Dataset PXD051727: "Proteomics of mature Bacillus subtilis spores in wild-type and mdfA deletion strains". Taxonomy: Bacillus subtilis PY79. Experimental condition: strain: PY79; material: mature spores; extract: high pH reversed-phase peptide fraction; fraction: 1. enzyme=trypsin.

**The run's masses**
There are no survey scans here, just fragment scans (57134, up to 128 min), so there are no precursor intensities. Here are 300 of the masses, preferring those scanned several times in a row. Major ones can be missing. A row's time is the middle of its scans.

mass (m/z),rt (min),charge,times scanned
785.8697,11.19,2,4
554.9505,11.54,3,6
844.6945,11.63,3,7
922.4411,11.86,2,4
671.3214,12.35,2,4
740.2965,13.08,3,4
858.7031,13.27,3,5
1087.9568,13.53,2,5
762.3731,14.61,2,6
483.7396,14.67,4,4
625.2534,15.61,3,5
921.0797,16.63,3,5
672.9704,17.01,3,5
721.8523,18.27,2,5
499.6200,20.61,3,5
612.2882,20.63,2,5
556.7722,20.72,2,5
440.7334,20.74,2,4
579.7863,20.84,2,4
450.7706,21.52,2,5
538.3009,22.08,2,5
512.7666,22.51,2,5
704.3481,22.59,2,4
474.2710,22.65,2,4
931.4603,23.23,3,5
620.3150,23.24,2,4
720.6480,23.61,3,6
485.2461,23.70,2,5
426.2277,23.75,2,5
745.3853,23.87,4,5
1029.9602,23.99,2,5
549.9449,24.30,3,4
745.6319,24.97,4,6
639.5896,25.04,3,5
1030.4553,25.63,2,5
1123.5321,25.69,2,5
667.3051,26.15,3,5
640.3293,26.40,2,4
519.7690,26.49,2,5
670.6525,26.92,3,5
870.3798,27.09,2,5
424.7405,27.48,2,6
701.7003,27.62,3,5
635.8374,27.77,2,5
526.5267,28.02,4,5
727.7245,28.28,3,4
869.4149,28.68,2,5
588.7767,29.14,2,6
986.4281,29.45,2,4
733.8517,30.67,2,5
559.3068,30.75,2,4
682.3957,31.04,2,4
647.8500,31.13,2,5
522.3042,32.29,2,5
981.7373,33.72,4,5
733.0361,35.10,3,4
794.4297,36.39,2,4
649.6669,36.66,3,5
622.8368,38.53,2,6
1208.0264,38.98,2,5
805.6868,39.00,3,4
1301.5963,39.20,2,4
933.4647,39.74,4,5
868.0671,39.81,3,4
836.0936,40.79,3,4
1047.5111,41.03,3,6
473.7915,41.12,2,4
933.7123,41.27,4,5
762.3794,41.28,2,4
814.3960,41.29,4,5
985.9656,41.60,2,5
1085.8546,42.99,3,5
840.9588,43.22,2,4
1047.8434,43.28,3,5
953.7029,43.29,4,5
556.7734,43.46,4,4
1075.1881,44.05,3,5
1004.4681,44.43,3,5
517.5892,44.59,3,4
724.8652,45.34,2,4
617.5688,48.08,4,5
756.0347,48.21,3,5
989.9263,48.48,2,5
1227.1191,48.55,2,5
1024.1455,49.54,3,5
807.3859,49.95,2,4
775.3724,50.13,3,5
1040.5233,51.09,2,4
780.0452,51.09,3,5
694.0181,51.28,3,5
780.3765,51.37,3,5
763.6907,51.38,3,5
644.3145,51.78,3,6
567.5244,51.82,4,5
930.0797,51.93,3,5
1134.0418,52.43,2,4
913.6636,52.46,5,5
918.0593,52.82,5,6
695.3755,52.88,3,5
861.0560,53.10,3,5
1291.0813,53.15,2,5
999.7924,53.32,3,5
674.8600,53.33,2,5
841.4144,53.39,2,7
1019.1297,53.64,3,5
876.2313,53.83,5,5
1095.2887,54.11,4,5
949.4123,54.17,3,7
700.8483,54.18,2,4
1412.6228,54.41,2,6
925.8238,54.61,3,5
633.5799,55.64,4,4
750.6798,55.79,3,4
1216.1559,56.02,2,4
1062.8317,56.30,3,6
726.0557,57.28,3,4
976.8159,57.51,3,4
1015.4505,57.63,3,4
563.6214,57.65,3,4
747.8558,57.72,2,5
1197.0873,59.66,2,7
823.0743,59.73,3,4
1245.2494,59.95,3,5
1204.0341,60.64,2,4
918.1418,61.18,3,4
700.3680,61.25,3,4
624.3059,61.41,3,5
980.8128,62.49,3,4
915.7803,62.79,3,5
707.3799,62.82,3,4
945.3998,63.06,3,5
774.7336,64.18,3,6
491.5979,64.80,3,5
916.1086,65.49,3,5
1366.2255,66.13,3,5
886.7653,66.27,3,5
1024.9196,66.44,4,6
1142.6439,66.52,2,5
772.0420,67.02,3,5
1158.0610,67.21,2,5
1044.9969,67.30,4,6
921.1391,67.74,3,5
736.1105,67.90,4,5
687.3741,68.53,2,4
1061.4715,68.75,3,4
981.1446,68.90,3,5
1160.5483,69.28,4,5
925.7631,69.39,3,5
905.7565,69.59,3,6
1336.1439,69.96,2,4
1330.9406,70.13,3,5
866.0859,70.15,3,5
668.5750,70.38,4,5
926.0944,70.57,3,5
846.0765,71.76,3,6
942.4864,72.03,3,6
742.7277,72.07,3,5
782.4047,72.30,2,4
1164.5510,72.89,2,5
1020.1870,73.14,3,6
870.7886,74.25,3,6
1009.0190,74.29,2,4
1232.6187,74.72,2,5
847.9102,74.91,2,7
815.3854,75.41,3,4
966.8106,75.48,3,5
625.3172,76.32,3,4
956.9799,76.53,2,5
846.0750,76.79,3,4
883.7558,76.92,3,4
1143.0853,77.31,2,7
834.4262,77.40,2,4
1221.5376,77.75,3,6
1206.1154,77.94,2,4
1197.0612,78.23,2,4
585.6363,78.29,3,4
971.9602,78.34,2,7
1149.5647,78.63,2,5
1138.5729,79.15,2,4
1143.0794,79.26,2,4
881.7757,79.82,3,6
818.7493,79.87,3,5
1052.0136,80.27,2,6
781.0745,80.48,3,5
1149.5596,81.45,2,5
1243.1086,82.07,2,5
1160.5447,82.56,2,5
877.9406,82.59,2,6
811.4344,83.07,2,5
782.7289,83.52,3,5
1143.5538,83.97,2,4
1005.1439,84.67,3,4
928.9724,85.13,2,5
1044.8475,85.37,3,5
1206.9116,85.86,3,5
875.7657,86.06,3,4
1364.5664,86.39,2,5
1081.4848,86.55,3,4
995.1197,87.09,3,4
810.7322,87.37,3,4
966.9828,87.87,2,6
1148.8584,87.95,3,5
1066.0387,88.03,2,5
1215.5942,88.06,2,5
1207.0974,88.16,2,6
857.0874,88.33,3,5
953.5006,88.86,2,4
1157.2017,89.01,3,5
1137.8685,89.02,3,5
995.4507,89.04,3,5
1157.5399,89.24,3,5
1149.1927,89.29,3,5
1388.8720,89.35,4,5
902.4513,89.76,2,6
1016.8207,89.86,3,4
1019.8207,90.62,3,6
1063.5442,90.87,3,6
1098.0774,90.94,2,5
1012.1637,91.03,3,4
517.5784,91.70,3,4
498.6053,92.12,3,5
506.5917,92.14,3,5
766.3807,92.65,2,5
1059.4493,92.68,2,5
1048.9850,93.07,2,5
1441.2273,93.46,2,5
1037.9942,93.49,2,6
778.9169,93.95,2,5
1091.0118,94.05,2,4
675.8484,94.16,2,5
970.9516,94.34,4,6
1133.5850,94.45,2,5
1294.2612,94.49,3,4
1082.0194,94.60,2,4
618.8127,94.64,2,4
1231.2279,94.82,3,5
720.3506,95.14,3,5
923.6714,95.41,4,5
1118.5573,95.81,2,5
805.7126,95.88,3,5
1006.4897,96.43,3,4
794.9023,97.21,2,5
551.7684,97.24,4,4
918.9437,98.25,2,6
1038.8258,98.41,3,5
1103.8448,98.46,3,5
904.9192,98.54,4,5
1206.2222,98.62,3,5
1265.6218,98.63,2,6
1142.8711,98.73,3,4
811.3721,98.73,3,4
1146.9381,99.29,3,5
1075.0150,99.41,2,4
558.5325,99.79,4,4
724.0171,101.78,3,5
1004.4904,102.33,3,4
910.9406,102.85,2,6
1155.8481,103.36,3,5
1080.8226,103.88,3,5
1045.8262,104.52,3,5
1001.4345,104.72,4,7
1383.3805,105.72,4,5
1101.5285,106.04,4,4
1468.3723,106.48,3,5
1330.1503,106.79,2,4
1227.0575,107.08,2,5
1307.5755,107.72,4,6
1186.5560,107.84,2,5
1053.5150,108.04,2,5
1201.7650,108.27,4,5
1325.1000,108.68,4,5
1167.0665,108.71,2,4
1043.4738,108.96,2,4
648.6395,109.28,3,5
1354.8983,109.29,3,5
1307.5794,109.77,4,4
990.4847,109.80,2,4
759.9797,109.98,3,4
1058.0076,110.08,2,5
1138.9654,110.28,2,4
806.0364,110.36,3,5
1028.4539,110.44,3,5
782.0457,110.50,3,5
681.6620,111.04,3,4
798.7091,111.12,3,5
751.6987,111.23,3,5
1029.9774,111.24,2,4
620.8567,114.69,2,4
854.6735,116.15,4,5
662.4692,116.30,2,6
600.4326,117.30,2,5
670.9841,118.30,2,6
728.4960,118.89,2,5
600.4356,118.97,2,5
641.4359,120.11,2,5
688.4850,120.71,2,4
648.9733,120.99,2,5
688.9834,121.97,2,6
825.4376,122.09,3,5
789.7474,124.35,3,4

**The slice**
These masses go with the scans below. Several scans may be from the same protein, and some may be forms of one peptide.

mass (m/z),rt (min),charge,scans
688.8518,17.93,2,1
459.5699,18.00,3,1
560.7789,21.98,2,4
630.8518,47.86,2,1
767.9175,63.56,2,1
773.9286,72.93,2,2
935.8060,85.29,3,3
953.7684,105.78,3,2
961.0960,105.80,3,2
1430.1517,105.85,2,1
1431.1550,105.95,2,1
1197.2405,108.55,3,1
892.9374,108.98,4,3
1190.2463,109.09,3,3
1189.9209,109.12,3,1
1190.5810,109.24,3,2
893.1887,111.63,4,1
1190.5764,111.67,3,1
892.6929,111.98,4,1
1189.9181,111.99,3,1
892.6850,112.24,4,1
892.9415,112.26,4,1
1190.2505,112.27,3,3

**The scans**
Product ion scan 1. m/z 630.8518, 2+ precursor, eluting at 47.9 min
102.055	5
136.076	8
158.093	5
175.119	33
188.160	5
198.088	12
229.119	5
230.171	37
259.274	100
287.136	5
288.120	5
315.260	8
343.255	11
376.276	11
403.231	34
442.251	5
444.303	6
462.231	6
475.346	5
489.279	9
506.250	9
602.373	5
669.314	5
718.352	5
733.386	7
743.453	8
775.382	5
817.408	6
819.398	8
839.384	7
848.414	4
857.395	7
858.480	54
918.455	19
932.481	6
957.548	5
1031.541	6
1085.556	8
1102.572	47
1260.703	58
What it could be:
#1 [TMT6plex]-LTGELDVER 99%
Peaks accounted for: 102.055 (imm E), 158.093 (y1-NH3), 175.119 (y1), 230.171 (cleaved tag), 287.136 (y2-NH3), 288.120 (internal-TGE), 315.260 (a1), 343.255 (b1), 403.231 (y3), 444.303 (b2), 743.453 (b5), 817.408 (y7), 858.480 (b6), 918.455 (y8), 957.548 (b7), 1260.703 (parent)

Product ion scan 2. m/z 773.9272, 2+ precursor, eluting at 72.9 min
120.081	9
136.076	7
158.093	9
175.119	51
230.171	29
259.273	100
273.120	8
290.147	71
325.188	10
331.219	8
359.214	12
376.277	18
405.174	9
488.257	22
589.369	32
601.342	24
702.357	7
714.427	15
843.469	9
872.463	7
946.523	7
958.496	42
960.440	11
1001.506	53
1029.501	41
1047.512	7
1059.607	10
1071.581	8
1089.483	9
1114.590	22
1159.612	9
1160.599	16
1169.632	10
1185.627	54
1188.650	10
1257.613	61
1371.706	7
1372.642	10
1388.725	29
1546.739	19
What it could be:
#1 [TMT6plex]-EEIIEDLTISR 99%
Peaks accounted for: 158.093 (y1-NH3), 175.119 (y1), 230.171 (cleaved tag), 331.219 (a1), 359.214 (b1), 488.257 (b2), 589.369 (y5), 601.342 (b3), 714.427 (b4), 843.469 (b5), 946.523 (y8), 958.496 (b6), 1059.607 (y9), 1071.581 (b7), 1188.650 (y10)

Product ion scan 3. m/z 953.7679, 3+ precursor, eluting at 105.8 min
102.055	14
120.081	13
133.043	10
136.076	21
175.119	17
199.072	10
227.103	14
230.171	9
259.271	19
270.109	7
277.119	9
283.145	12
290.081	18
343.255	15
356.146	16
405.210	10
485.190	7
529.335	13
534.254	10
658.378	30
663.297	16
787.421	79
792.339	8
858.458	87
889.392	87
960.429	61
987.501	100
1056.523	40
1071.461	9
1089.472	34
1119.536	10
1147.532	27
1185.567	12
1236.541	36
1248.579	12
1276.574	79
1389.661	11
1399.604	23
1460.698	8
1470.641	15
What it could be:
#1 [TMT6plex]-IWEEAEC[Carbamidomethyl]EIAYFEAPEEETER 99%
Peaks accounted for: 102.055 (imm E), 120.081 (imm F), 133.043 (imm C(cam)), 136.076 (imm Y), 175.119 (y1), 227.103 (internal-PE), 230.171 (cleaved tag), 277.119 (internal-FE), 290.081 (internal-EC[Carbamidomethyl]), 343.255 (b1), 356.146 (internal-PEE), 405.210 (y3), 485.190 (internal-PEEE), 529.335 (b2), 534.254 (y4), 658.378 (b3), 663.297 (y5), 787.421 (b4), 792.339 (y6), 858.458 (b5), 889.392 (y7), 960.429 (y8), 987.501 (b6), 1071.461 (y9-H2O), 1089.472 (y9), 1119.536 (a7), 1147.532 (b7), 1236.541 (y10), 1248.579 (a8), 1276.574 (b8), 1389.661 (b9), 1399.604 (y11), 1460.698 (b10), 1470.641 (y12)

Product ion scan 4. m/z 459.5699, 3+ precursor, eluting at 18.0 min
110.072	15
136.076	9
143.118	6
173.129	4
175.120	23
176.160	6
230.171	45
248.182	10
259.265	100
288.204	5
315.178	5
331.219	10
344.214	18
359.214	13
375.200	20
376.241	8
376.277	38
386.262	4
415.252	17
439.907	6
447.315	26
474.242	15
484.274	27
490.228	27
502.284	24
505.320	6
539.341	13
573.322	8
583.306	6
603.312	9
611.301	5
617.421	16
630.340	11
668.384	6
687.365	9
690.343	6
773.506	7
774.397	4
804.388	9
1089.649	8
What it could be:
#1 [TMT6plex]-NASAGGSLDAER 99%
Peaks accounted for: 175.120 (y1), 230.171 (cleaved tag), 344.214 (b1), 375.200 (y3), 415.252 (b2), 484.274 (b3-H2O), 490.228 (y4), 502.284 (b3), 573.322 (b4), 603.312 (y5), 630.340 (b5), 687.365 (b6), 690.343 (y6), 774.397 (b7), 804.388 (y8)

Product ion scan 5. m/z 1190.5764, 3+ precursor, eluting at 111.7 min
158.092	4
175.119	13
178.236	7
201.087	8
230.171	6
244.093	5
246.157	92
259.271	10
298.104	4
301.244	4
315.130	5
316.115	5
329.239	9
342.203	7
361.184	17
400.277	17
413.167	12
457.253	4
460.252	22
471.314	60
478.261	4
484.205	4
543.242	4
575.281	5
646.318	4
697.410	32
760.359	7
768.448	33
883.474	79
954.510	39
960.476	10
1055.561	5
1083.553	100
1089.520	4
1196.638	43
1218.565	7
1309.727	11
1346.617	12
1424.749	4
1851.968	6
What it could be:
#1 [TMT6plex]-VAAPEADAELIDLDQAIEEGAEESLNADVN[Deamidated]AR with an M+1 precursor 60%
#2 [TMT6plex]-VAAPEADAELIDLDQ[Deamidated]AIEEGAEESLNADVN[Deamidated]AR 20%
Peaks accounted for, assuming the first: 158.092 (y1-NH3), 175.119 (y1), 201.087 (internal-EA), 230.171 (cleaved tag), 244.093 (internal-DQ), 246.157 (y2), 298.104 (internal-EAD-H2O), 301.244 (a1), 315.130 (internal-DQA), 316.115 (internal-EAD), 329.239 (b1), 342.203 (internal-LID), 361.184 (y3), 400.277 (b2), 413.167 (internal-PEAD), 460.252 (y4), 471.314 (b3), 484.205 (internal-PEADA), 575.281 (y5), 646.318 (y6), 697.410 (b5), 760.359 (y7), 768.448 (b6), 883.474 (b7), 954.510 (b8), 960.476 (y9), 1055.561 (a9), 1083.553 (b9), 1089.520 (y10), 1196.638 (b10), 1218.565 (y11), 1309.727 (b11), 1346.617 (y13), 1424.749 (b12), 1851.968 (b16)

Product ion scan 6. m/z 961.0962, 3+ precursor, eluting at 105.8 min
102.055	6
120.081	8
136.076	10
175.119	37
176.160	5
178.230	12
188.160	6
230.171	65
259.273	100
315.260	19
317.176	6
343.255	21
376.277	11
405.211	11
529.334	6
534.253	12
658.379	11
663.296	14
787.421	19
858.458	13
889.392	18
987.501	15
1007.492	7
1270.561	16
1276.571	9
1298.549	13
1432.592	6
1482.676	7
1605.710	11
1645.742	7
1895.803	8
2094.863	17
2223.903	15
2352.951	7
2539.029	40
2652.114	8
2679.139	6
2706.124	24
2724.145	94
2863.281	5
Against scan 3, this peptide measures about 21.98 Da heavier. The peaks in common include that scan's b4, b5, b6, y1, y3, y4, y5 and y7. Moved by the same mass: scan 3's b8 to 1298.549, b10 to 1482.676.
What it could be:
#1 [TMT6plex]-IWEEAEC[Carbamidomethyl]EIAYFEAPEEETER + a sodium ion in place of a proton (+21.982 Da) (site open) 90%
Peaks accounted for: 102.055 (imm E), 120.081 (imm F), 136.076 (imm Y), 175.119 (y1), 230.171 (cleaved tag), 315.260 (a1), 343.255 (b1), 405.211 (y3), 529.334 (b2), 534.253 (y4), 658.379 (b3), 663.296 (y5), 787.421 (b4), 858.458 (b5), 889.392 (y7), 987.501 (b6), 1270.561 (a8), 1298.549 (b8), 1482.676 (b10), 1645.742 (b11), 2094.863 (y17), 2223.903 (y18), 2352.951 (y19), 2539.029 (y20)

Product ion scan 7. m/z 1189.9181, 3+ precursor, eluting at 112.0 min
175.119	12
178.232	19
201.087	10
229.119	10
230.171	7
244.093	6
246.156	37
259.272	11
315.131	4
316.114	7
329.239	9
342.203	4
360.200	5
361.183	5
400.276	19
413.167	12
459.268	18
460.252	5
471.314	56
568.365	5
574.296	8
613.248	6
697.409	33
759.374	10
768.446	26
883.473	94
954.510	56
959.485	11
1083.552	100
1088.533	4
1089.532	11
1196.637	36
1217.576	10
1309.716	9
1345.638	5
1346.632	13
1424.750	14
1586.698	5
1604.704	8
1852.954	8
What it could be:
#1 [TMT6plex]-VAAPEADAELIDLDQAIEEGAEESLNADVNAR 99%
Peaks accounted for: 175.119 (y1), 201.087 (internal-EA), 229.119 (internal-ID), 230.171 (cleaved tag), 244.093 (internal-DQ), 246.156 (y2), 315.131 (internal-DQA), 316.114 (internal-EAD), 329.239 (b1), 342.203 (internal-LID), 360.200 (y3), 400.276 (b2), 413.167 (internal-PEAD), 459.268 (y4), 471.314 (b3), 568.365 (b4), 574.296 (y5), 613.248 (internal-PEADAE), 697.409 (b5), 759.374 (y7), 768.446 (b6), 883.473 (b7), 954.510 (b8), 959.485 (y9), 1083.552 (b9), 1088.533 (y10), 1196.637 (b10), 1217.576 (y11), 1309.716 (b11), 1345.638 (y13), 1424.750 (b12), 1586.698 (y15-NH3)

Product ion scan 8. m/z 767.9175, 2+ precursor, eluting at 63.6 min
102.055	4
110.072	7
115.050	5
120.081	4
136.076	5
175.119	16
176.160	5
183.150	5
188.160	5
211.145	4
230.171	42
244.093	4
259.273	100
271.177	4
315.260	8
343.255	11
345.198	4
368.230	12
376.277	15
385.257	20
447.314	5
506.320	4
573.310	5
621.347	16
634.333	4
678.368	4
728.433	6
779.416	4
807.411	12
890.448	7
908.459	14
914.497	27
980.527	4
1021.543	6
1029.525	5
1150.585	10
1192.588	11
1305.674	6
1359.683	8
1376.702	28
What it could be:
#1 [TMT6plex]-LYDGETLEPLR 99%
Peaks accounted for: 102.055 (imm E), 136.076 (imm Y), 175.119 (y1), 183.150 (internal-PL-CO), 211.145 (internal-PL), 230.171 (cleaved tag), 271.177 (y2-NH3), 315.260 (a1), 343.255 (b1), 368.230 (y3-NH3), 385.257 (y3), 506.320 (b2), 621.347 (b3), 678.368 (b4), 728.433 (y6), 779.416 (a5), 807.411 (b5), 890.448 (b6-H2O), 908.459 (b6), 914.497 (y8), 1021.543 (b7), 1029.525 (y9), 1150.585 (b8), 1192.588 (y10)

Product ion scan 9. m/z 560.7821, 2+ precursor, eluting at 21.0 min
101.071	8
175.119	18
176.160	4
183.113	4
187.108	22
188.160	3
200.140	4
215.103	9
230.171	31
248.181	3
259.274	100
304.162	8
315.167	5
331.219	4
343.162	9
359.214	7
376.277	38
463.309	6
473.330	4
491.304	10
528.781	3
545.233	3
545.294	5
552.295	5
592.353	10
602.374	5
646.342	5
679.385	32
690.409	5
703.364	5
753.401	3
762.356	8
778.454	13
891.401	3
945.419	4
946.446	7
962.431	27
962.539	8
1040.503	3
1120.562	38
What it could be:
#1 [TMT6plex]-EWTGQDR 90%
Peaks accounted for: 101.071 (imm Q), 175.119 (y1), 230.171 (cleaved tag), 331.219 (a1), 359.214 (b1), 545.294 (b2), 646.342 (b3), 703.364 (b4), 762.356 (y6), 946.446 (b6), 1120.562 (parent)

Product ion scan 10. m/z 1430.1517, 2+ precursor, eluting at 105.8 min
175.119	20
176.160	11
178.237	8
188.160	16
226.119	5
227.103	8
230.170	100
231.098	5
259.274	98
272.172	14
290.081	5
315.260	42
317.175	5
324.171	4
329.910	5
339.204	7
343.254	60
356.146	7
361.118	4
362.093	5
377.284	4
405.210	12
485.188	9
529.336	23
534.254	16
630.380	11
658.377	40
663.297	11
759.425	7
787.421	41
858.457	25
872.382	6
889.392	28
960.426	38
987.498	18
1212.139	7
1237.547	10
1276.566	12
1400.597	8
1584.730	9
The same neutral mass as scan 3, at another charge and at about the same time. Recurring here: scan 3's b6, b8, y1, y3, y4, y5, y7 and y8.
What it could be:
#1 [TMT6plex]-IWEEAEC[Carbamidomethyl]EIAYFEAPEEETER 99%
Peaks accounted for: 175.119 (y1), 227.103 (internal-PE), 230.170 (cleaved tag), 231.098 (internal-ET), 290.081 (internal-EC[Carbamidomethyl]), 315.260 (a1), 343.254 (b1), 356.146 (internal-PEE), 361.118 (internal-AEC[Carbamidomethyl]), 405.210 (y3), 485.188 (internal-PEEE), 529.336 (b2), 534.254 (y4), 630.380 (a3), 658.377 (b3), 663.297 (y5), 759.425 (a4), 787.421 (b4), 858.457 (b5), 889.392 (y7), 960.426 (y8), 987.498 (b6), 1276.566 (b8)

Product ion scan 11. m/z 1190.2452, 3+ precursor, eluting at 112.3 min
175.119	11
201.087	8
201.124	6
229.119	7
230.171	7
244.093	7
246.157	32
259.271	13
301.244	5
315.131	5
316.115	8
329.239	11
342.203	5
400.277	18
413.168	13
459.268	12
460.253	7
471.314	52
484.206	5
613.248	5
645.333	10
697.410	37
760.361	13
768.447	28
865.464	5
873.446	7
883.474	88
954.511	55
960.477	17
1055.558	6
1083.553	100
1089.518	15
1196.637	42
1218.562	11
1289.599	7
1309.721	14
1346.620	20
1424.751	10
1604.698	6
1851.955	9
Compared with scan 7, the neutral mass is about 0.98 Da heavier. Recurring here: scan 7's b8, b9, b10, b11, b12, y1, y2 and y4. Shifted by that mass: that scan's y7 to 760.361, y9 to 960.477, y10 to 1089.518, y11 to 1218.562, y13 to 1346.620.
What it could be:
#1 [TMT6plex]-VAAPEADAELIDLDQAIEEGAEESLN[Deamidated]ADVNAR 90%
#2 [TMT6plex]-VAAPEADAELIDLDQAIEEGAEESLNADVN[Deamidated]AR 10%
Peaks accounted for, assuming the first: 175.119 (y1), 201.087 (internal-EA), 201.124 (internal-SL), 229.119 (internal-ID), 230.171 (cleaved tag), 244.093 (internal-DQ), 246.157 (y2), 301.244 (a1), 315.131 (internal-DQA), 316.115 (internal-EAD), 329.239 (b1), 342.203 (internal-LID), 400.277 (b2), 413.168 (internal-PEAD), 459.268 (y4), 471.314 (b3), 484.206 (internal-PEADA), 613.248 (internal-PEADAE), 645.333 (y6), 697.410 (b5), 760.361 (y7), 768.447 (b6), 865.464 (b7-H2O), 873.446 (y8), 883.474 (b7), 954.511 (b8), 960.477 (y9), 1055.558 (a9), 1083.553 (b9), 1089.518 (y10), 1196.637 (b10), 1218.562 (y11), 1289.599 (y12), 1309.721 (b11), 1346.620 (y13), 1424.751 (b12), 1604.698 (y15), 1851.955 (b16)

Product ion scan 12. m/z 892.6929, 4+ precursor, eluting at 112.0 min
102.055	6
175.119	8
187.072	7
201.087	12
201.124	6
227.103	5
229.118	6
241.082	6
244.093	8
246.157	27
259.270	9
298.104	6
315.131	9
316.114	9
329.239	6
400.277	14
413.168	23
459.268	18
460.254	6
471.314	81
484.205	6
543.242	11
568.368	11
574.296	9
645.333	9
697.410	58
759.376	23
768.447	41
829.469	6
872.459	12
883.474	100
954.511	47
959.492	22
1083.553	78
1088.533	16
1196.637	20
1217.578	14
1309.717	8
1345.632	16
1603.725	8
The same neutral mass as scan 7, at another charge and at about the same time. Recurring here: that scan's y2, y4, y5, y7, y9, y10, y11 and y13.
What it could be:
#1 [TMT6plex]-VAAPEADAELIDLDQAIEEGAEESLNADVNAR 99%
Peaks accounted for: 102.055 (imm E), 175.119 (y1), 187.072 (internal-AD), 201.087 (internal-EA), 201.124 (internal-SL), 227.103 (internal-PE), 229.118 (internal-ID), 244.093 (internal-DQ), 246.157 (y2), 298.104 (internal-EAD-H2O), 315.131 (internal-DQA), 316.114 (internal-EAD), 329.239 (b1), 400.277 (b2), 413.168 (internal-PEAD), 459.268 (y4), 471.314 (b3), 484.205 (internal-PEADA), 568.368 (b4), 574.296 (y5), 645.333 (y6), 697.410 (b5), 759.376 (y7), 768.447 (b6), 872.459 (y8), 883.474 (b7), 954.511 (b8), 959.492 (y9), 1083.553 (b9), 1088.533 (y10), 1196.637 (b10), 1217.578 (y11), 1309.717 (b11), 1345.632 (y13), 1603.725 (y15)

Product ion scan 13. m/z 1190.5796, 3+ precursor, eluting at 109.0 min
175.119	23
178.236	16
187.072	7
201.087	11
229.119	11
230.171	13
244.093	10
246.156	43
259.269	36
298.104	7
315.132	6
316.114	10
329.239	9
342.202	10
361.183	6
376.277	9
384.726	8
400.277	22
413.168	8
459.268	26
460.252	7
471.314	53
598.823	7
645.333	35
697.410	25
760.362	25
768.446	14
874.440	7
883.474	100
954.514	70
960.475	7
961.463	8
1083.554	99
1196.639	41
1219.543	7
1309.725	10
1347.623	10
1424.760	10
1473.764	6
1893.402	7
What it could be:
#1 [TMT6plex]-VAAPEADAELIDLDQAIEEGAEESLN[Deamidated]ADVNAR with an M+1 precursor 35%
#2 [TMT6plex]-VAAPEADAELIDLDQAIEEGAEESLNADVN[Deamidated]AR with an M+1 precursor 15%
#3 [TMT6plex]-VAAPEADAELIDLDQAIEEGAEESLN[Deamidated]ADVN[Deamidated]AR 5%
Peaks accounted for, assuming the first: 175.119 (y1), 187.072 (internal-AD), 201.087 (internal-EA), 229.119 (internal-ID), 230.171 (cleaved tag), 244.093 (internal-DQ), 246.156 (y2), 298.104 (internal-EAD-H2O), 315.132 (internal-DQA), 316.114 (internal-EAD), 329.239 (b1), 342.202 (internal-LID), 400.277 (b2), 413.168 (internal-PEAD), 459.268 (y4), 471.314 (b3), 645.333 (y6), 697.410 (b5), 760.362 (y7), 768.446 (b6), 883.474 (b7), 954.514 (b8), 960.475 (y9), 1083.554 (b9), 1196.639 (b10), 1309.725 (b11), 1424.760 (b12)

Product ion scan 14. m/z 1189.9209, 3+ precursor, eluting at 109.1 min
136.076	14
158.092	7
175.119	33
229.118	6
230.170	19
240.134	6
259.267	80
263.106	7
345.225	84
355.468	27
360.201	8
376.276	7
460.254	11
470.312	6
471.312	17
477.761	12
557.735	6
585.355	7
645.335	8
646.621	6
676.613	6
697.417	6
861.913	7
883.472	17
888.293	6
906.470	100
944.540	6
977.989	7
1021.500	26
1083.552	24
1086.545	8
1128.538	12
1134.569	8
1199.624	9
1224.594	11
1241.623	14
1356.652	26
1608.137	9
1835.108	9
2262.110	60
The same neutral mass as scan 12, in a different charge state, but 3 min earlier. Recurring here: that scan's b3, b7, b9, y1 and y6.
What it could be:
#1 [TMT6plex]-VAAPEADAELIDLDQAIEEGAEESLNADVNAR 60%
Peaks accounted for: 158.092 (y1-NH3), 175.119 (y1), 230.170 (cleaved tag), 240.134 (internal-AAP), 360.201 (y3), 471.312 (b3), 645.335 (y6), 883.472 (b7), 1083.552 (b9)

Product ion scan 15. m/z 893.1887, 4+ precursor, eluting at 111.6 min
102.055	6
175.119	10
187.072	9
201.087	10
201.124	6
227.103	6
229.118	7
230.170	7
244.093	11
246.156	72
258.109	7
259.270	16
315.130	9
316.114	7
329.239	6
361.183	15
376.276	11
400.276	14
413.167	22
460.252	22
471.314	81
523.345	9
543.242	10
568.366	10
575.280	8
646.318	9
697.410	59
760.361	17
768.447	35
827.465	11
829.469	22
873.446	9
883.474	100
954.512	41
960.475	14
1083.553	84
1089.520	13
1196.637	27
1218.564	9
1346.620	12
What it could be:
#1 [TMT6plex]-VAAPEADAELIDLDQAIEEGAEESLNADVN[Deamidated]AR with an M+1 precursor 90%
Peaks accounted for: 102.055 (imm E), 175.119 (y1), 187.072 (internal-AD), 201.087 (internal-EA), 201.124 (internal-SL), 227.103 (internal-PE), 229.118 (internal-ID), 230.170 (cleaved tag), 244.093 (internal-DQ), 246.156 (y2), 258.109 (internal-ADA), 315.130 (internal-DQA), 316.114 (internal-EAD), 329.239 (b1), 361.183 (y3), 400.276 (b2), 413.167 (internal-PEAD), 460.252 (y4), 471.314 (b3), 568.366 (b4), 575.280 (y5), 646.318 (y6), 697.410 (b5), 760.361 (y7), 768.447 (b6), 873.446 (y8), 883.474 (b7), 954.512 (b8), 960.475 (y9), 1083.553 (b9), 1089.520 (y10), 1196.637 (b10), 1218.564 (y11), 1346.620 (y13)

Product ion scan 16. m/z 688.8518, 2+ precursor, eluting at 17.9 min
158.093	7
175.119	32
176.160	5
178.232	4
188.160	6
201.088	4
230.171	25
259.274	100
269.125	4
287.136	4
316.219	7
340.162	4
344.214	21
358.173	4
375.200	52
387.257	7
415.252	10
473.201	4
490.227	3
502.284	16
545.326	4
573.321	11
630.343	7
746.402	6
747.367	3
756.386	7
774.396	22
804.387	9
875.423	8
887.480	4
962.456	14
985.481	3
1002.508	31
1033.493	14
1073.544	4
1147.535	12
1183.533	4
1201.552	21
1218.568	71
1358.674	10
The same neutral mass as scan 4, in a different charge state and at about the same time. The peaks in common include that scan's b3, b4, b5, b7, y1, y3, y4 and y8.
What it could be:
#1 [TMT6plex]-NASAGGSLDAER 99%
Peaks accounted for: 158.093 (y1-NH3), 175.119 (y1), 201.088 (internal-AE), 230.171 (cleaved tag), 287.136 (y2-NH3), 316.219 (a1), 344.214 (b1), 358.173 (y3-NH3), 375.200 (y3), 387.257 (a2), 415.252 (b2), 473.201 (y4-NH3), 490.227 (y4), 502.284 (b3), 545.326 (a4), 573.321 (b4), 630.343 (b5), 746.402 (a7), 747.367 (y7), 756.386 (b7-H2O), 774.396 (b7), 804.387 (y8), 875.423 (y9), 887.480 (b8), 962.456 (y10), 985.481 (b9-NH3), 1002.508 (b9), 1033.493 (y11), 1073.544 (b10)

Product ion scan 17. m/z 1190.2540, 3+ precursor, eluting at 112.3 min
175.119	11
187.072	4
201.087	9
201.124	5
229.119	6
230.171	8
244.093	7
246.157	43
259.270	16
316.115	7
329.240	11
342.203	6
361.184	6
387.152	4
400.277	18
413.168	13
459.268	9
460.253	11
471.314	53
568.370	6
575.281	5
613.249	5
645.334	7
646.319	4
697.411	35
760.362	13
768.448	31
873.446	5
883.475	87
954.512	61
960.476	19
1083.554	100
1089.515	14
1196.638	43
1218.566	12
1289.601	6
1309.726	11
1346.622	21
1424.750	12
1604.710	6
Same precursor as scan 11 and at about the same time. A modification may sit on another residue here, which would move the fragments between the two sites. The peaks in common include scan 11's y7, y8, y9, y10, y11, y12, y13 and y15.
What it could be:
#1 [TMT6plex]-VAAPEADAELIDLDQAIEEGAEESLNADVN[Deamidated]AR 99%
Peaks accounted for: 175.119 (y1), 187.072 (internal-AD), 201.087 (internal-EA), 201.124 (internal-SL), 229.119 (internal-ID), 230.171 (cleaved tag), 244.093 (internal-DQ), 246.157 (y2), 316.115 (internal-EAD), 329.240 (b1), 342.203 (internal-LID), 361.184 (y3), 387.152 (internal-EADA), 400.277 (b2), 413.168 (internal-PEAD), 460.253 (y4), 471.314 (b3), 568.370 (b4), 575.281 (y5), 613.249 (internal-PEADAE), 646.319 (y6), 697.411 (b5), 760.362 (y7), 768.448 (b6), 873.446 (y8), 883.475 (b7), 954.512 (b8), 960.476 (y9), 1083.554 (b9), 1089.515 (y10), 1196.638 (b10), 1218.566 (y11), 1289.601 (y12), 1309.726 (b11), 1346.622 (y13), 1424.750 (b12), 1604.710 (y15)

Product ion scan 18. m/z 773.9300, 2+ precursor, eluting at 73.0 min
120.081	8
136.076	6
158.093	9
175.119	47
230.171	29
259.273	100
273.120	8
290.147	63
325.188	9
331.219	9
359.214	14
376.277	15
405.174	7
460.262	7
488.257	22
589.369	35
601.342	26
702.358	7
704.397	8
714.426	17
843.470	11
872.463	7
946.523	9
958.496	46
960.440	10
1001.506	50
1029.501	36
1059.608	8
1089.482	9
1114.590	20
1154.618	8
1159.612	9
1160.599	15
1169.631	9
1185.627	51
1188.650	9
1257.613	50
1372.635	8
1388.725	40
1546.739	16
Same precursor as scan 2 and at about the same time. Shared peaks include that scan's b4, b5, b6, y1, y5, y8, y9 and y10.
What it could be:
#1 [TMT6plex]-EEIIEDLTISR 99%
Peaks accounted for: 158.093 (y1-NH3), 175.119 (y1), 230.171 (cleaved tag), 331.219 (a1), 359.214 (b1), 460.262 (a2), 488.257 (b2), 589.369 (y5), 601.342 (b3), 704.397 (y6), 714.426 (b4), 843.470 (b5), 946.523 (y8), 958.496 (b6), 1059.608 (y9), 1154.618 (b8-H2O), 1188.650 (y10)

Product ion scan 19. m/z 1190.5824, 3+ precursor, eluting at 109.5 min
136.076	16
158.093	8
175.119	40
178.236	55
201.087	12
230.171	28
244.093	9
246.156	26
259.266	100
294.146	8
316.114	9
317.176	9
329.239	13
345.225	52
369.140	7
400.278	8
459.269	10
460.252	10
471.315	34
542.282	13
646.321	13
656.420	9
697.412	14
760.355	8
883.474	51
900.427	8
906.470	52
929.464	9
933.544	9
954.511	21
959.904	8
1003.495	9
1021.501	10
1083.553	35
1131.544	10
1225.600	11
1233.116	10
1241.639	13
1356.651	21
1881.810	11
What it could be:
#1 [TMT6plex]-VAAPEADAELIDLDQAIEEGAEESLNADVN[Deamidated]AR with an M+1 precursor 85%
Peaks accounted for: 158.093 (y1-NH3), 175.119 (y1), 230.171 (cleaved tag), 246.156 (y2), 316.114 (internal-EAD), 329.239 (b1), 400.278 (b2), 460.252 (y4), 471.315 (b3), 646.321 (y6), 697.412 (b5), 760.355 (y7), 883.474 (b7), 954.511 (b8), 1083.553 (b9)

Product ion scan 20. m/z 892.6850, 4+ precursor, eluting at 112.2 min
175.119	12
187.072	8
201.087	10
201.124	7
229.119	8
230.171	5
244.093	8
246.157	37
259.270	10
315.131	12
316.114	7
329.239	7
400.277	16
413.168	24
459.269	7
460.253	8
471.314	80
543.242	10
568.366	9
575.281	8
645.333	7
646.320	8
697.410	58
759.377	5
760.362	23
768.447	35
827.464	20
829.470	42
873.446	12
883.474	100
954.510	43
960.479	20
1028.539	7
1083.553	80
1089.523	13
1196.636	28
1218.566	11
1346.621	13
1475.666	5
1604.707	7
Same neutral mass as scan 7, in a different charge state and at about the same time. Shared peaks include scan 7's b7, b8, b9, b10, y1, y2, y4 and y7.
What it could be:
#1 [TMT6plex]-VAAPEADAELIDLDQAIEEGAEESLNADVNAR 90%
Peaks accounted for: 175.119 (y1), 187.072 (internal-AD), 201.087 (internal-EA), 201.124 (internal-SL), 229.119 (internal-ID), 230.171 (cleaved tag), 244.093 (internal-DQ), 246.157 (y2), 315.131 (internal-DQA), 316.114 (internal-EAD), 329.239 (b1), 400.277 (b2), 413.168 (internal-PEAD), 459.269 (y4), 471.314 (b3), 568.366 (b4), 645.333 (y6), 697.410 (b5), 759.377 (y7), 768.447 (b6), 883.474 (b7), 954.510 (b8), 1083.553 (b9), 1196.636 (b10)

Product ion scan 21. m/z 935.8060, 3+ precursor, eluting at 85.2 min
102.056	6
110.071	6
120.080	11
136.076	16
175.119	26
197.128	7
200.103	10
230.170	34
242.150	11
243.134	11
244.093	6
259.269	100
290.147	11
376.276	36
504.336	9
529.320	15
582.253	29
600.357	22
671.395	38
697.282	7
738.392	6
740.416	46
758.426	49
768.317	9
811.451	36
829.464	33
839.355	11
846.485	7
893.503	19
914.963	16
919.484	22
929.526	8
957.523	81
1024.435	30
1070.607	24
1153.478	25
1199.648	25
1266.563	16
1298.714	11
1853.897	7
What it could be:
#1 [TMT6plex]-GLEAASAQLEVIQIEGQAADYEDR 99%
Peaks accounted for: 102.056 (imm E), 136.076 (imm Y), 175.119 (y1), 200.103 (internal-AQ), 230.170 (cleaved tag), 242.150 (internal-QL), 243.134 (internal-LE), 290.147 (y2), 529.320 (b3), 582.253 (y4), 600.357 (b4), 671.395 (b5), 697.282 (y5), 740.416 (b6-H2O), 758.426 (b6), 768.317 (y6), 811.451 (b7-H2O), 829.464 (b7), 839.355 (y7), 929.526 (a8), 957.523 (b8), 1024.435 (y9), 1070.607 (b9), 1153.478 (y10), 1199.648 (b10), 1266.563 (y11), 1298.714 (b11)

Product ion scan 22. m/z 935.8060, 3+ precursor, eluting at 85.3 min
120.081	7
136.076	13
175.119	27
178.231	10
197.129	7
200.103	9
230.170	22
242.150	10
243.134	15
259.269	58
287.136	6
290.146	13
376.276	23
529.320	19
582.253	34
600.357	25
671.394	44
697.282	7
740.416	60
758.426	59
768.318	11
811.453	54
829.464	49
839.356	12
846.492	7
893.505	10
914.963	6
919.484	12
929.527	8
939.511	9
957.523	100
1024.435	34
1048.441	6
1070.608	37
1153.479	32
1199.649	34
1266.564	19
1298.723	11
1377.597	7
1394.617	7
Same precursor as scan 21 and at about the same time. Recurring here: scan 21's y2, y4, y5, y6, y7, y9, y10 and y11.
What it could be:
#1 [TMT6plex]-GLEAASAQLEVIQIEGQAADYEDR 99%
Peaks accounted for: 136.076 (imm Y), 175.119 (y1), 200.103 (internal-AQ), 230.170 (cleaved tag), 242.150 (internal-QL), 243.134 (internal-LE), 287.136 (internal-SAQ), 290.146 (y2), 529.320 (b3), 582.253 (y4), 600.357 (b4), 671.394 (b5), 697.282 (y5), 740.416 (b6-H2O), 758.426 (b6), 768.318 (y6), 811.453 (b7-H2O), 829.464 (b7), 839.356 (y7), 929.527 (a8), 939.511 (b8-H2O), 957.523 (b8), 1024.435 (y9), 1070.608 (b9), 1153.479 (y10), 1199.649 (b10), 1266.564 (y11), 1298.723 (b11), 1377.597 (y12-NH3), 1394.617 (y12)

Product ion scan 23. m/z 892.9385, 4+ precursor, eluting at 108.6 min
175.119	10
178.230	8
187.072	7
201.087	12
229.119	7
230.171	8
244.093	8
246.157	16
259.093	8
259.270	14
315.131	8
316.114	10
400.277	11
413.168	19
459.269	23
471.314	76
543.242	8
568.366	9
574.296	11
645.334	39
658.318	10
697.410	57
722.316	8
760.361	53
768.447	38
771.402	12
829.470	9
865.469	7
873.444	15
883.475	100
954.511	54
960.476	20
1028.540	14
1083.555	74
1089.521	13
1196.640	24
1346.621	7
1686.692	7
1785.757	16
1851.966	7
The same neutral mass as scan 11, at another charge, but 4 min earlier. Shared peaks include scan 11's y2, y4, y6, y7, y8, y9, y10 and y13.
What it could be:
#1 [TMT6plex]-VAAPEADAELIDLDQAIEEGAEESLN[Deamidated]ADVNAR 99%
Peaks accounted for: 175.119 (y1), 187.072 (internal-AD), 201.087 (internal-EA), 229.119 (internal-ID), 230.171 (cleaved tag), 244.093 (internal-DQ), 246.157 (y2), 259.093 (internal-EE), 315.131 (internal-DQA), 316.114 (internal-EAD), 400.277 (b2), 413.168 (internal-PEAD), 459.269 (y4), 471.314 (b3), 568.366 (b4), 574.296 (y5), 645.334 (y6), 697.410 (b5), 760.361 (y7), 768.447 (b6), 865.469 (b7-H2O), 873.444 (y8), 883.475 (b7), 954.511 (b8), 960.476 (y9), 1083.555 (b9), 1089.521 (y10), 1196.640 (b10), 1346.621 (y13), 1851.966 (b16)

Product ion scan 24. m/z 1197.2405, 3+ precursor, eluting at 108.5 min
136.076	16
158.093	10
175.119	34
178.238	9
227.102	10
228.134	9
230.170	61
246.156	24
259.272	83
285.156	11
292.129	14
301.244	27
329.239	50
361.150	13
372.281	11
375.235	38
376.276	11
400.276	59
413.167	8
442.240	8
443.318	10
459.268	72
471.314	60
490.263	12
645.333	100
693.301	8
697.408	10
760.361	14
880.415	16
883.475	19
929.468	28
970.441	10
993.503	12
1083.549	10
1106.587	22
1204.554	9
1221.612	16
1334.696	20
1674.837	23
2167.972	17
What it could be:
#1 [TMT6plex]-VAAPEADAELIDLDQAIAEGAEES[Phospho]LNADVNAR 90%
Peaks accounted for: 158.093 (y1-NH3), 175.119 (y1), 227.102 (internal-PE), 228.134 (internal-LN), 230.170 (cleaved tag), 246.156 (y2), 285.156 (internal-VNA), 301.244 (a1), 329.239 (b1), 372.281 (a2), 400.276 (b2), 413.167 (internal-PEAD), 442.240 (y4-NH3), 443.318 (a3), 459.268 (y4), 471.314 (b3), 645.333 (y6), 697.408 (b5), 883.475 (b7), 1083.549 (b9)

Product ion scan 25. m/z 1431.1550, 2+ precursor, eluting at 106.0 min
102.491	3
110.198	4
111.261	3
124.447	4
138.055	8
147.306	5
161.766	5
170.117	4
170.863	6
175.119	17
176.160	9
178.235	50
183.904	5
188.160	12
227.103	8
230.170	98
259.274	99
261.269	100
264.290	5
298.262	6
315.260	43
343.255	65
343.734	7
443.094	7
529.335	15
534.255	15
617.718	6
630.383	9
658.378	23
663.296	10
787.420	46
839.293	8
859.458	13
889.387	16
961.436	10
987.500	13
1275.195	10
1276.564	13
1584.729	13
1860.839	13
What it could be:
#1 [TMT6plex]-IWEEAEC[Carbamidomethyl]EIAYFEAPEEETER with an M+2 precursor 99%
Peaks accounted for: 175.119 (y1), 230.170 (cleaved tag), 315.260 (a1), 343.255 (b1), 529.335 (b2), 534.255 (y4), 630.383 (a3), 658.378 (b3), 663.296 (y5), 787.420 (b4), 889.387 (y7), 987.500 (b6), 1276.564 (b8)

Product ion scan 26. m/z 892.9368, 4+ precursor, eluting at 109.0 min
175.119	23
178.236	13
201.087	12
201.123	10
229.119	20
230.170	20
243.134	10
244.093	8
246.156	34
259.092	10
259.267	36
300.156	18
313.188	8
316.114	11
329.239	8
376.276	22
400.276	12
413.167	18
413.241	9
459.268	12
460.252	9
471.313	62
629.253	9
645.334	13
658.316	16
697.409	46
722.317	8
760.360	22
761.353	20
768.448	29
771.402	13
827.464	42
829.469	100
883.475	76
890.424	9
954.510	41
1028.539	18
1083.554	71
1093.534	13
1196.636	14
The same neutral mass as scan 11, in a different charge state, but 3 min earlier. The peaks in common include scan 11's b8, b9, b10, y1, y2, y4, y6 and y7.
What it could be:
#1 [TMT6plex]-VAAPEADAELIDLDQAIEEGAEESLN[Deamidated]ADVNAR 85%
Peaks accounted for: 175.119 (y1), 201.087 (internal-EA), 201.123 (internal-SL), 229.119 (internal-ID), 230.170 (cleaved tag), 243.134 (internal-EL), 244.093 (internal-DQ), 246.156 (y2), 259.092 (internal-EE), 300.156 (internal-LN[Deamidated]A), 313.188 (internal-QAI), 316.114 (internal-EAD), 329.239 (b1), 400.276 (b2), 413.167 (internal-PEAD), 459.268 (y4), 471.313 (b3), 645.334 (y6), 697.409 (b5), 760.360 (y7), 768.448 (b6), 883.475 (b7), 954.510 (b8), 1083.554 (b9), 1196.636 (b10)

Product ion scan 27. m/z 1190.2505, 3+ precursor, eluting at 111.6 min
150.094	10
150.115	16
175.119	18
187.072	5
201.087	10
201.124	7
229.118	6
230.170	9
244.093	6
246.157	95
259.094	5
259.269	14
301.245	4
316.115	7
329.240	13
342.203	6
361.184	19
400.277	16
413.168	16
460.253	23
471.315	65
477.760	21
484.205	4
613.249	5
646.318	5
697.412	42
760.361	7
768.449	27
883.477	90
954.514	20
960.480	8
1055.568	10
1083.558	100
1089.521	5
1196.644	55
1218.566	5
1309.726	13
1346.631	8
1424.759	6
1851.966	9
The same neutral mass as scan 23, at another charge, but 3 min later. A modification may sit on another residue here, which would move the fragments between the two sites. Shared peaks include that scan's b10, b16, y1, y2, y7, y9, y10 and y13.
What it could be:
#1 [TMT6plex]-VAAPEADAELIDLDQAIEEGAEESLNADVN[Deamidated]AR 99%
Peaks accounted for: 175.119 (y1), 187.072 (internal-AD), 201.087 (internal-EA), 201.124 (internal-SL), 229.118 (internal-ID), 230.170 (cleaved tag), 244.093 (internal-DQ), 246.157 (y2), 259.094 (internal-EE), 301.245 (a1), 316.115 (internal-EAD), 329.240 (b1), 342.203 (internal-LID), 361.184 (y3), 400.277 (b2), 413.168 (internal-PEAD), 460.253 (y4), 471.315 (b3), 484.205 (internal-PEADA), 613.249 (internal-PEADAE), 646.318 (y6), 697.412 (b5), 760.361 (y7), 768.449 (b6), 883.477 (b7), 954.514 (b8), 960.480 (y9), 1055.568 (a9), 1083.558 (b9), 1089.521 (y10), 1196.644 (b10), 1218.566 (y11), 1309.726 (b11), 1346.631 (y13), 1424.759 (b12), 1851.966 (b16)

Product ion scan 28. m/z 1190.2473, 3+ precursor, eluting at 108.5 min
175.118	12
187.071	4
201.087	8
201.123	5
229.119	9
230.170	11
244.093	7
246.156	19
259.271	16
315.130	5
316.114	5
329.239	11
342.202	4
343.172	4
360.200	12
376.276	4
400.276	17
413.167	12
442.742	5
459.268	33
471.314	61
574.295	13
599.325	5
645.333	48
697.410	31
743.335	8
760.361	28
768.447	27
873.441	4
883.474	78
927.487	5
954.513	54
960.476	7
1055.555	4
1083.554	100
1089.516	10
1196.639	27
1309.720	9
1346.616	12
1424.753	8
Same neutral mass as scan 26, at another charge and at about the same time. Recurring here: that scan's b8, b9, b10, y1, y2, y4, y6 and y7.
What it could be:
#1 [TMT6plex]-VAAPEADAELIDLDQAIEEGAEESLN[Deamidated]ADVNAR 99%
Peaks accounted for: 175.118 (y1), 187.071 (internal-AD), 201.087 (internal-EA), 201.123 (internal-SL), 229.119 (internal-ID), 230.170 (cleaved tag), 244.093 (internal-DQ), 246.156 (y2), 315.130 (internal-DQA), 316.114 (internal-EAD), 329.239 (b1), 342.202 (internal-LID), 343.172 (y3-NH3), 360.200 (y3), 400.276 (b2), 413.167 (internal-PEAD), 459.268 (y4), 471.314 (b3), 574.295 (y5), 645.333 (y6), 697.410 (b5), 743.335 (y7-NH3), 760.361 (y7), 768.447 (b6), 873.441 (y8), 883.474 (b7), 954.513 (b8), 960.476 (y9), 1055.555 (a9), 1083.554 (b9), 1089.516 (y10), 1196.639 (b10), 1309.720 (b11), 1346.616 (y13), 1424.753 (b12)

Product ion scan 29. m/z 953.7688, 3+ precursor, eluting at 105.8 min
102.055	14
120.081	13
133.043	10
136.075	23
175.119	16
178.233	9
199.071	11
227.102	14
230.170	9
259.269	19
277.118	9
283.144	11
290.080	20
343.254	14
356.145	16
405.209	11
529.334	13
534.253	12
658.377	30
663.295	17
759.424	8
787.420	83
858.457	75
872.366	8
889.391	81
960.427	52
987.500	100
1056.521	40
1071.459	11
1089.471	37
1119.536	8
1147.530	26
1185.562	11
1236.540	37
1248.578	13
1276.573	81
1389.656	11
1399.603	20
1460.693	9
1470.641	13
Same precursor as scan 3 and at about the same time. The peaks in common include that scan's y4, y5, y7, y8, y9, y10, y11 and y12.
What it could be:
#1 [TMT6plex]-IWEEAEC[Carbamidomethyl]EIAYFEAPEEETER 99%
Peaks accounted for: 102.055 (imm E), 120.081 (imm F), 133.043 (imm C(cam)), 136.075 (imm Y), 175.119 (y1), 227.102 (internal-PE), 230.170 (cleaved tag), 277.118 (internal-FE), 290.080 (internal-EC[Carbamidomethyl]), 343.254 (b1), 356.145 (internal-PEE), 405.209 (y3), 529.334 (b2), 534.253 (y4), 658.377 (b3), 663.295 (y5), 759.424 (a4), 787.420 (b4), 858.457 (b5), 872.366 (y7-NH3), 889.391 (y7), 960.427 (y8), 987.500 (b6), 1071.459 (y9-H2O), 1089.471 (y9), 1119.536 (a7), 1147.530 (b7), 1236.540 (y10), 1248.578 (a8), 1276.573 (b8), 1389.656 (b9), 1399.603 (y11), 1460.693 (b10), 1470.641 (y12)

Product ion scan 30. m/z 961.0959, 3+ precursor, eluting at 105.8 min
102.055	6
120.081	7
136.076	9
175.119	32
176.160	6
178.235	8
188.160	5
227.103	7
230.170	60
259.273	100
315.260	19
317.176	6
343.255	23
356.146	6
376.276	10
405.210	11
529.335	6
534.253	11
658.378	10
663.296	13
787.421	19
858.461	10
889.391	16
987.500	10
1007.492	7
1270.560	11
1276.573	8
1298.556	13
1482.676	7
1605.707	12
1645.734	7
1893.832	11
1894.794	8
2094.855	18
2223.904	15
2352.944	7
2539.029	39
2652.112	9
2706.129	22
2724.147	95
The same precursor as scan 6 and at about the same time. The peaks in common include that scan's y3, y4, y5, y7, y17, y18, y19 and y20.
What it could be:
#1 [TMT6plex]-IWEEAEC[Carbamidomethyl]EIAYFEAPEEETER plus a sodium ion in place of a proton (+21.982 Da), site not determined 90%
Peaks accounted for: 102.055 (imm E), 120.081 (imm F), 136.076 (imm Y), 175.119 (y1), 227.103 (internal-PE), 230.170 (cleaved tag), 315.260 (a1), 343.255 (b1), 356.146 (internal-PEE), 405.210 (y3), 529.335 (b2), 534.253 (y4), 658.378 (b3), 663.296 (y5), 787.421 (b4), 858.461 (b5), 889.391 (y7), 987.500 (b6), 1270.560 (a8), 1298.556 (b8), 1482.676 (b10), 1645.734 (b11), 1894.794 (y15), 2094.855 (y17), 2223.904 (y18), 2352.944 (y19), 2539.029 (y20)

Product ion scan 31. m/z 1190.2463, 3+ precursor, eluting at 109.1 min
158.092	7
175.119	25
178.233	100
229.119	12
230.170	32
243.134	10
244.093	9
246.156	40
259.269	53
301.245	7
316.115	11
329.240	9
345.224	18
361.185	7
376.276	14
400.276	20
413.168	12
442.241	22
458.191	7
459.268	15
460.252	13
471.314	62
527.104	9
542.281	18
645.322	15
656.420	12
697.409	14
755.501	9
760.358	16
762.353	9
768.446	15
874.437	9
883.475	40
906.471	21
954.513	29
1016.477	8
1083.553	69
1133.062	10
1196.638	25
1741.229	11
What it could be:
#1 [TMT6plex]-VAAPEADAELIDLDQAIEEGAEESLNADVN[Deamidated]AR 40%
Peaks accounted for: 158.092 (y1-NH3), 175.119 (y1), 229.119 (internal-ID), 230.170 (cleaved tag), 243.134 (internal-EL), 244.093 (internal-DQ), 246.156 (y2), 301.245 (a1), 316.115 (internal-EAD), 329.240 (b1), 361.185 (y3), 400.276 (b2), 413.168 (internal-PEAD), 442.241 (y4-H2O), 460.252 (y4), 471.314 (b3), 697.409 (b5), 760.358 (y7), 768.446 (b6), 883.475 (b7), 954.513 (b8), 1083.553 (b9), 1196.638 (b10)

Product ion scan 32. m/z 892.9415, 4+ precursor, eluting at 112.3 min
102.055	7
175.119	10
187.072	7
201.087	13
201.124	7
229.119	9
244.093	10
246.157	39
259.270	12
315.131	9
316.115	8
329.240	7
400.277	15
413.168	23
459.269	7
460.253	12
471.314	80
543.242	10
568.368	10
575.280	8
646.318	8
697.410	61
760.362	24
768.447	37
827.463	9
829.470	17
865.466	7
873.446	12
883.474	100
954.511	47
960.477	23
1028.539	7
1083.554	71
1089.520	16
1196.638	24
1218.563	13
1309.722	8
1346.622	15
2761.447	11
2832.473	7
Same neutral mass as scan 17, in a different charge state and at about the same time. Shared peaks include scan 17's y5, y6, y7, y8, y9, y10, y11 and y13.
What it could be:
#1 [TMT6plex]-VAAPEADAELIDLDQAIEEGAEESLNADVN[Deamidated]AR 98%
Peaks accounted for: 102.055 (imm E), 175.119 (y1), 187.072 (internal-AD), 201.087 (internal-EA), 201.124 (internal-SL), 229.119 (internal-ID), 244.093 (internal-DQ), 246.157 (y2), 315.131 (internal-DQA), 316.115 (internal-EAD), 329.240 (b1), 400.277 (b2), 413.168 (internal-PEAD), 460.253 (y4), 471.314 (b3), 568.368 (b4), 575.280 (y5), 646.318 (y6), 697.410 (b5), 760.362 (y7), 768.447 (b6), 865.466 (b7-H2O), 873.446 (y8), 883.474 (b7), 954.511 (b8), 960.477 (y9), 1083.554 (b9), 1089.520 (y10), 1196.638 (b10), 1218.563 (y11), 1309.722 (b11), 1346.622 (y13)

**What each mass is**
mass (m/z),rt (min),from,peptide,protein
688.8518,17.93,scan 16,[TMT6plex]-NASAGGSLDAER,srfAA
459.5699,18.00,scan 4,[TMT6plex]-NASAGGSLDAER,srfAA
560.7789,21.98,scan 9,[TMT6plex]-EWTGQDR,srfAA
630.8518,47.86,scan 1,[TMT6plex]-LTGELDVER,srfAA
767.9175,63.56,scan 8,[TMT6plex]-LYDGETLEPLR,srfAA
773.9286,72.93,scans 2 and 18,[TMT6plex]-EEIIEDLTISR,srfAA
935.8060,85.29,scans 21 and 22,[TMT6plex]-GLEAASAQLEVIQIEGQAADYEDR,srfAA
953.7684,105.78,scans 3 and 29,[TMT6plex]-IWEEAEC[Carbamidomethyl]EIAYFEAPEEETER,srfAA
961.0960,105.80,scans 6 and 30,[TMT6plex]-IWEEAEC[Carbamidomethyl]EIAYFEAPEEETER with a sodium ion in place of a proton (+21.982 Da) (unlocalised),srfAA
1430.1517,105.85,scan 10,[TMT6plex]-IWEEAEC[Carbamidomethyl]EIAYFEAPEEETER,srfAA
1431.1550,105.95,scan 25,[TMT6plex]-IWEEAEC[Carbamidomethyl]EIAYFEAPEEETER with an M+2 precursor,srfAA
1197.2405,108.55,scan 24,[TMT6plex]-VAAPEADAELIDLDQAIAEGAEES[Phospho]LNADVNAR,a variant or close relative of srfAA
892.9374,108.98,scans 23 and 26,[TMT6plex]-VAAPEADAELIDLDQAIEEGAEESLN[Deamidated]ADVNAR,srfAA
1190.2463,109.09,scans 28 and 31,[TMT6plex]-VAAPEADAELIDLDQAIEEGAEESLN[Deamidated]ADVNAR,srfAA
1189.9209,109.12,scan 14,[TMT6plex]-VAAPEADAELIDLDQAIEEGAEESLNADVNAR (uncertain),"srfAA, if the peptide is right"
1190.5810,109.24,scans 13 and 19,[TMT6plex]-VAAPEADAELIDLDQAIEEGAEESLNADVN[Deamidated]AR with an M+1 precursor,srfAA
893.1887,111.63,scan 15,[TMT6plex]-VAAPEADAELIDLDQAIEEGAEESLNADVN[Deamidated]AR with an M+1 precursor,srfAA
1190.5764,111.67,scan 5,[TMT6plex]-VAAPEADAELIDLDQAIEEGAEESLNADVN[Deamidated]AR with an M+1 precursor (uncertain),srfAA
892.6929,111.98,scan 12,[TMT6plex]-VAAPEADAELIDLDQAIEEGAEESLNADVNAR,srfAA
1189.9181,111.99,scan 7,[TMT6plex]-VAAPEADAELIDLDQAIEEGAEESLNADVNAR,srfAA
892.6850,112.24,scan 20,[TMT6plex]-VAAPEADAELIDLDQAIEEGAEESLNADVNAR,srfAA
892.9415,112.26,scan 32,[TMT6plex]-VAAPEADAELIDLDQAIEEGAEESLNADVN[Deamidated]AR,srfAA
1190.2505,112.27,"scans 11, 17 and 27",[TMT6plex]-VAAPEADAELIDLDQAIEEGAEESLNADVN[Deamidated]AR,srfAA

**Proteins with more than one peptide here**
- Scans 1, 2, 3, 4, 5, 6, 7, 8, 9, 10, 11, 12, 15, 16, 17, 18, 19, 20, 21, 22, 23, 24, 25, 26, 27, 28, 29, 30 and 32: 9 peptides of Surfactin synthase subunit 1 (srfAA, P27206) or of its close relatives. Scans 13, 14 and 31 may belong here too.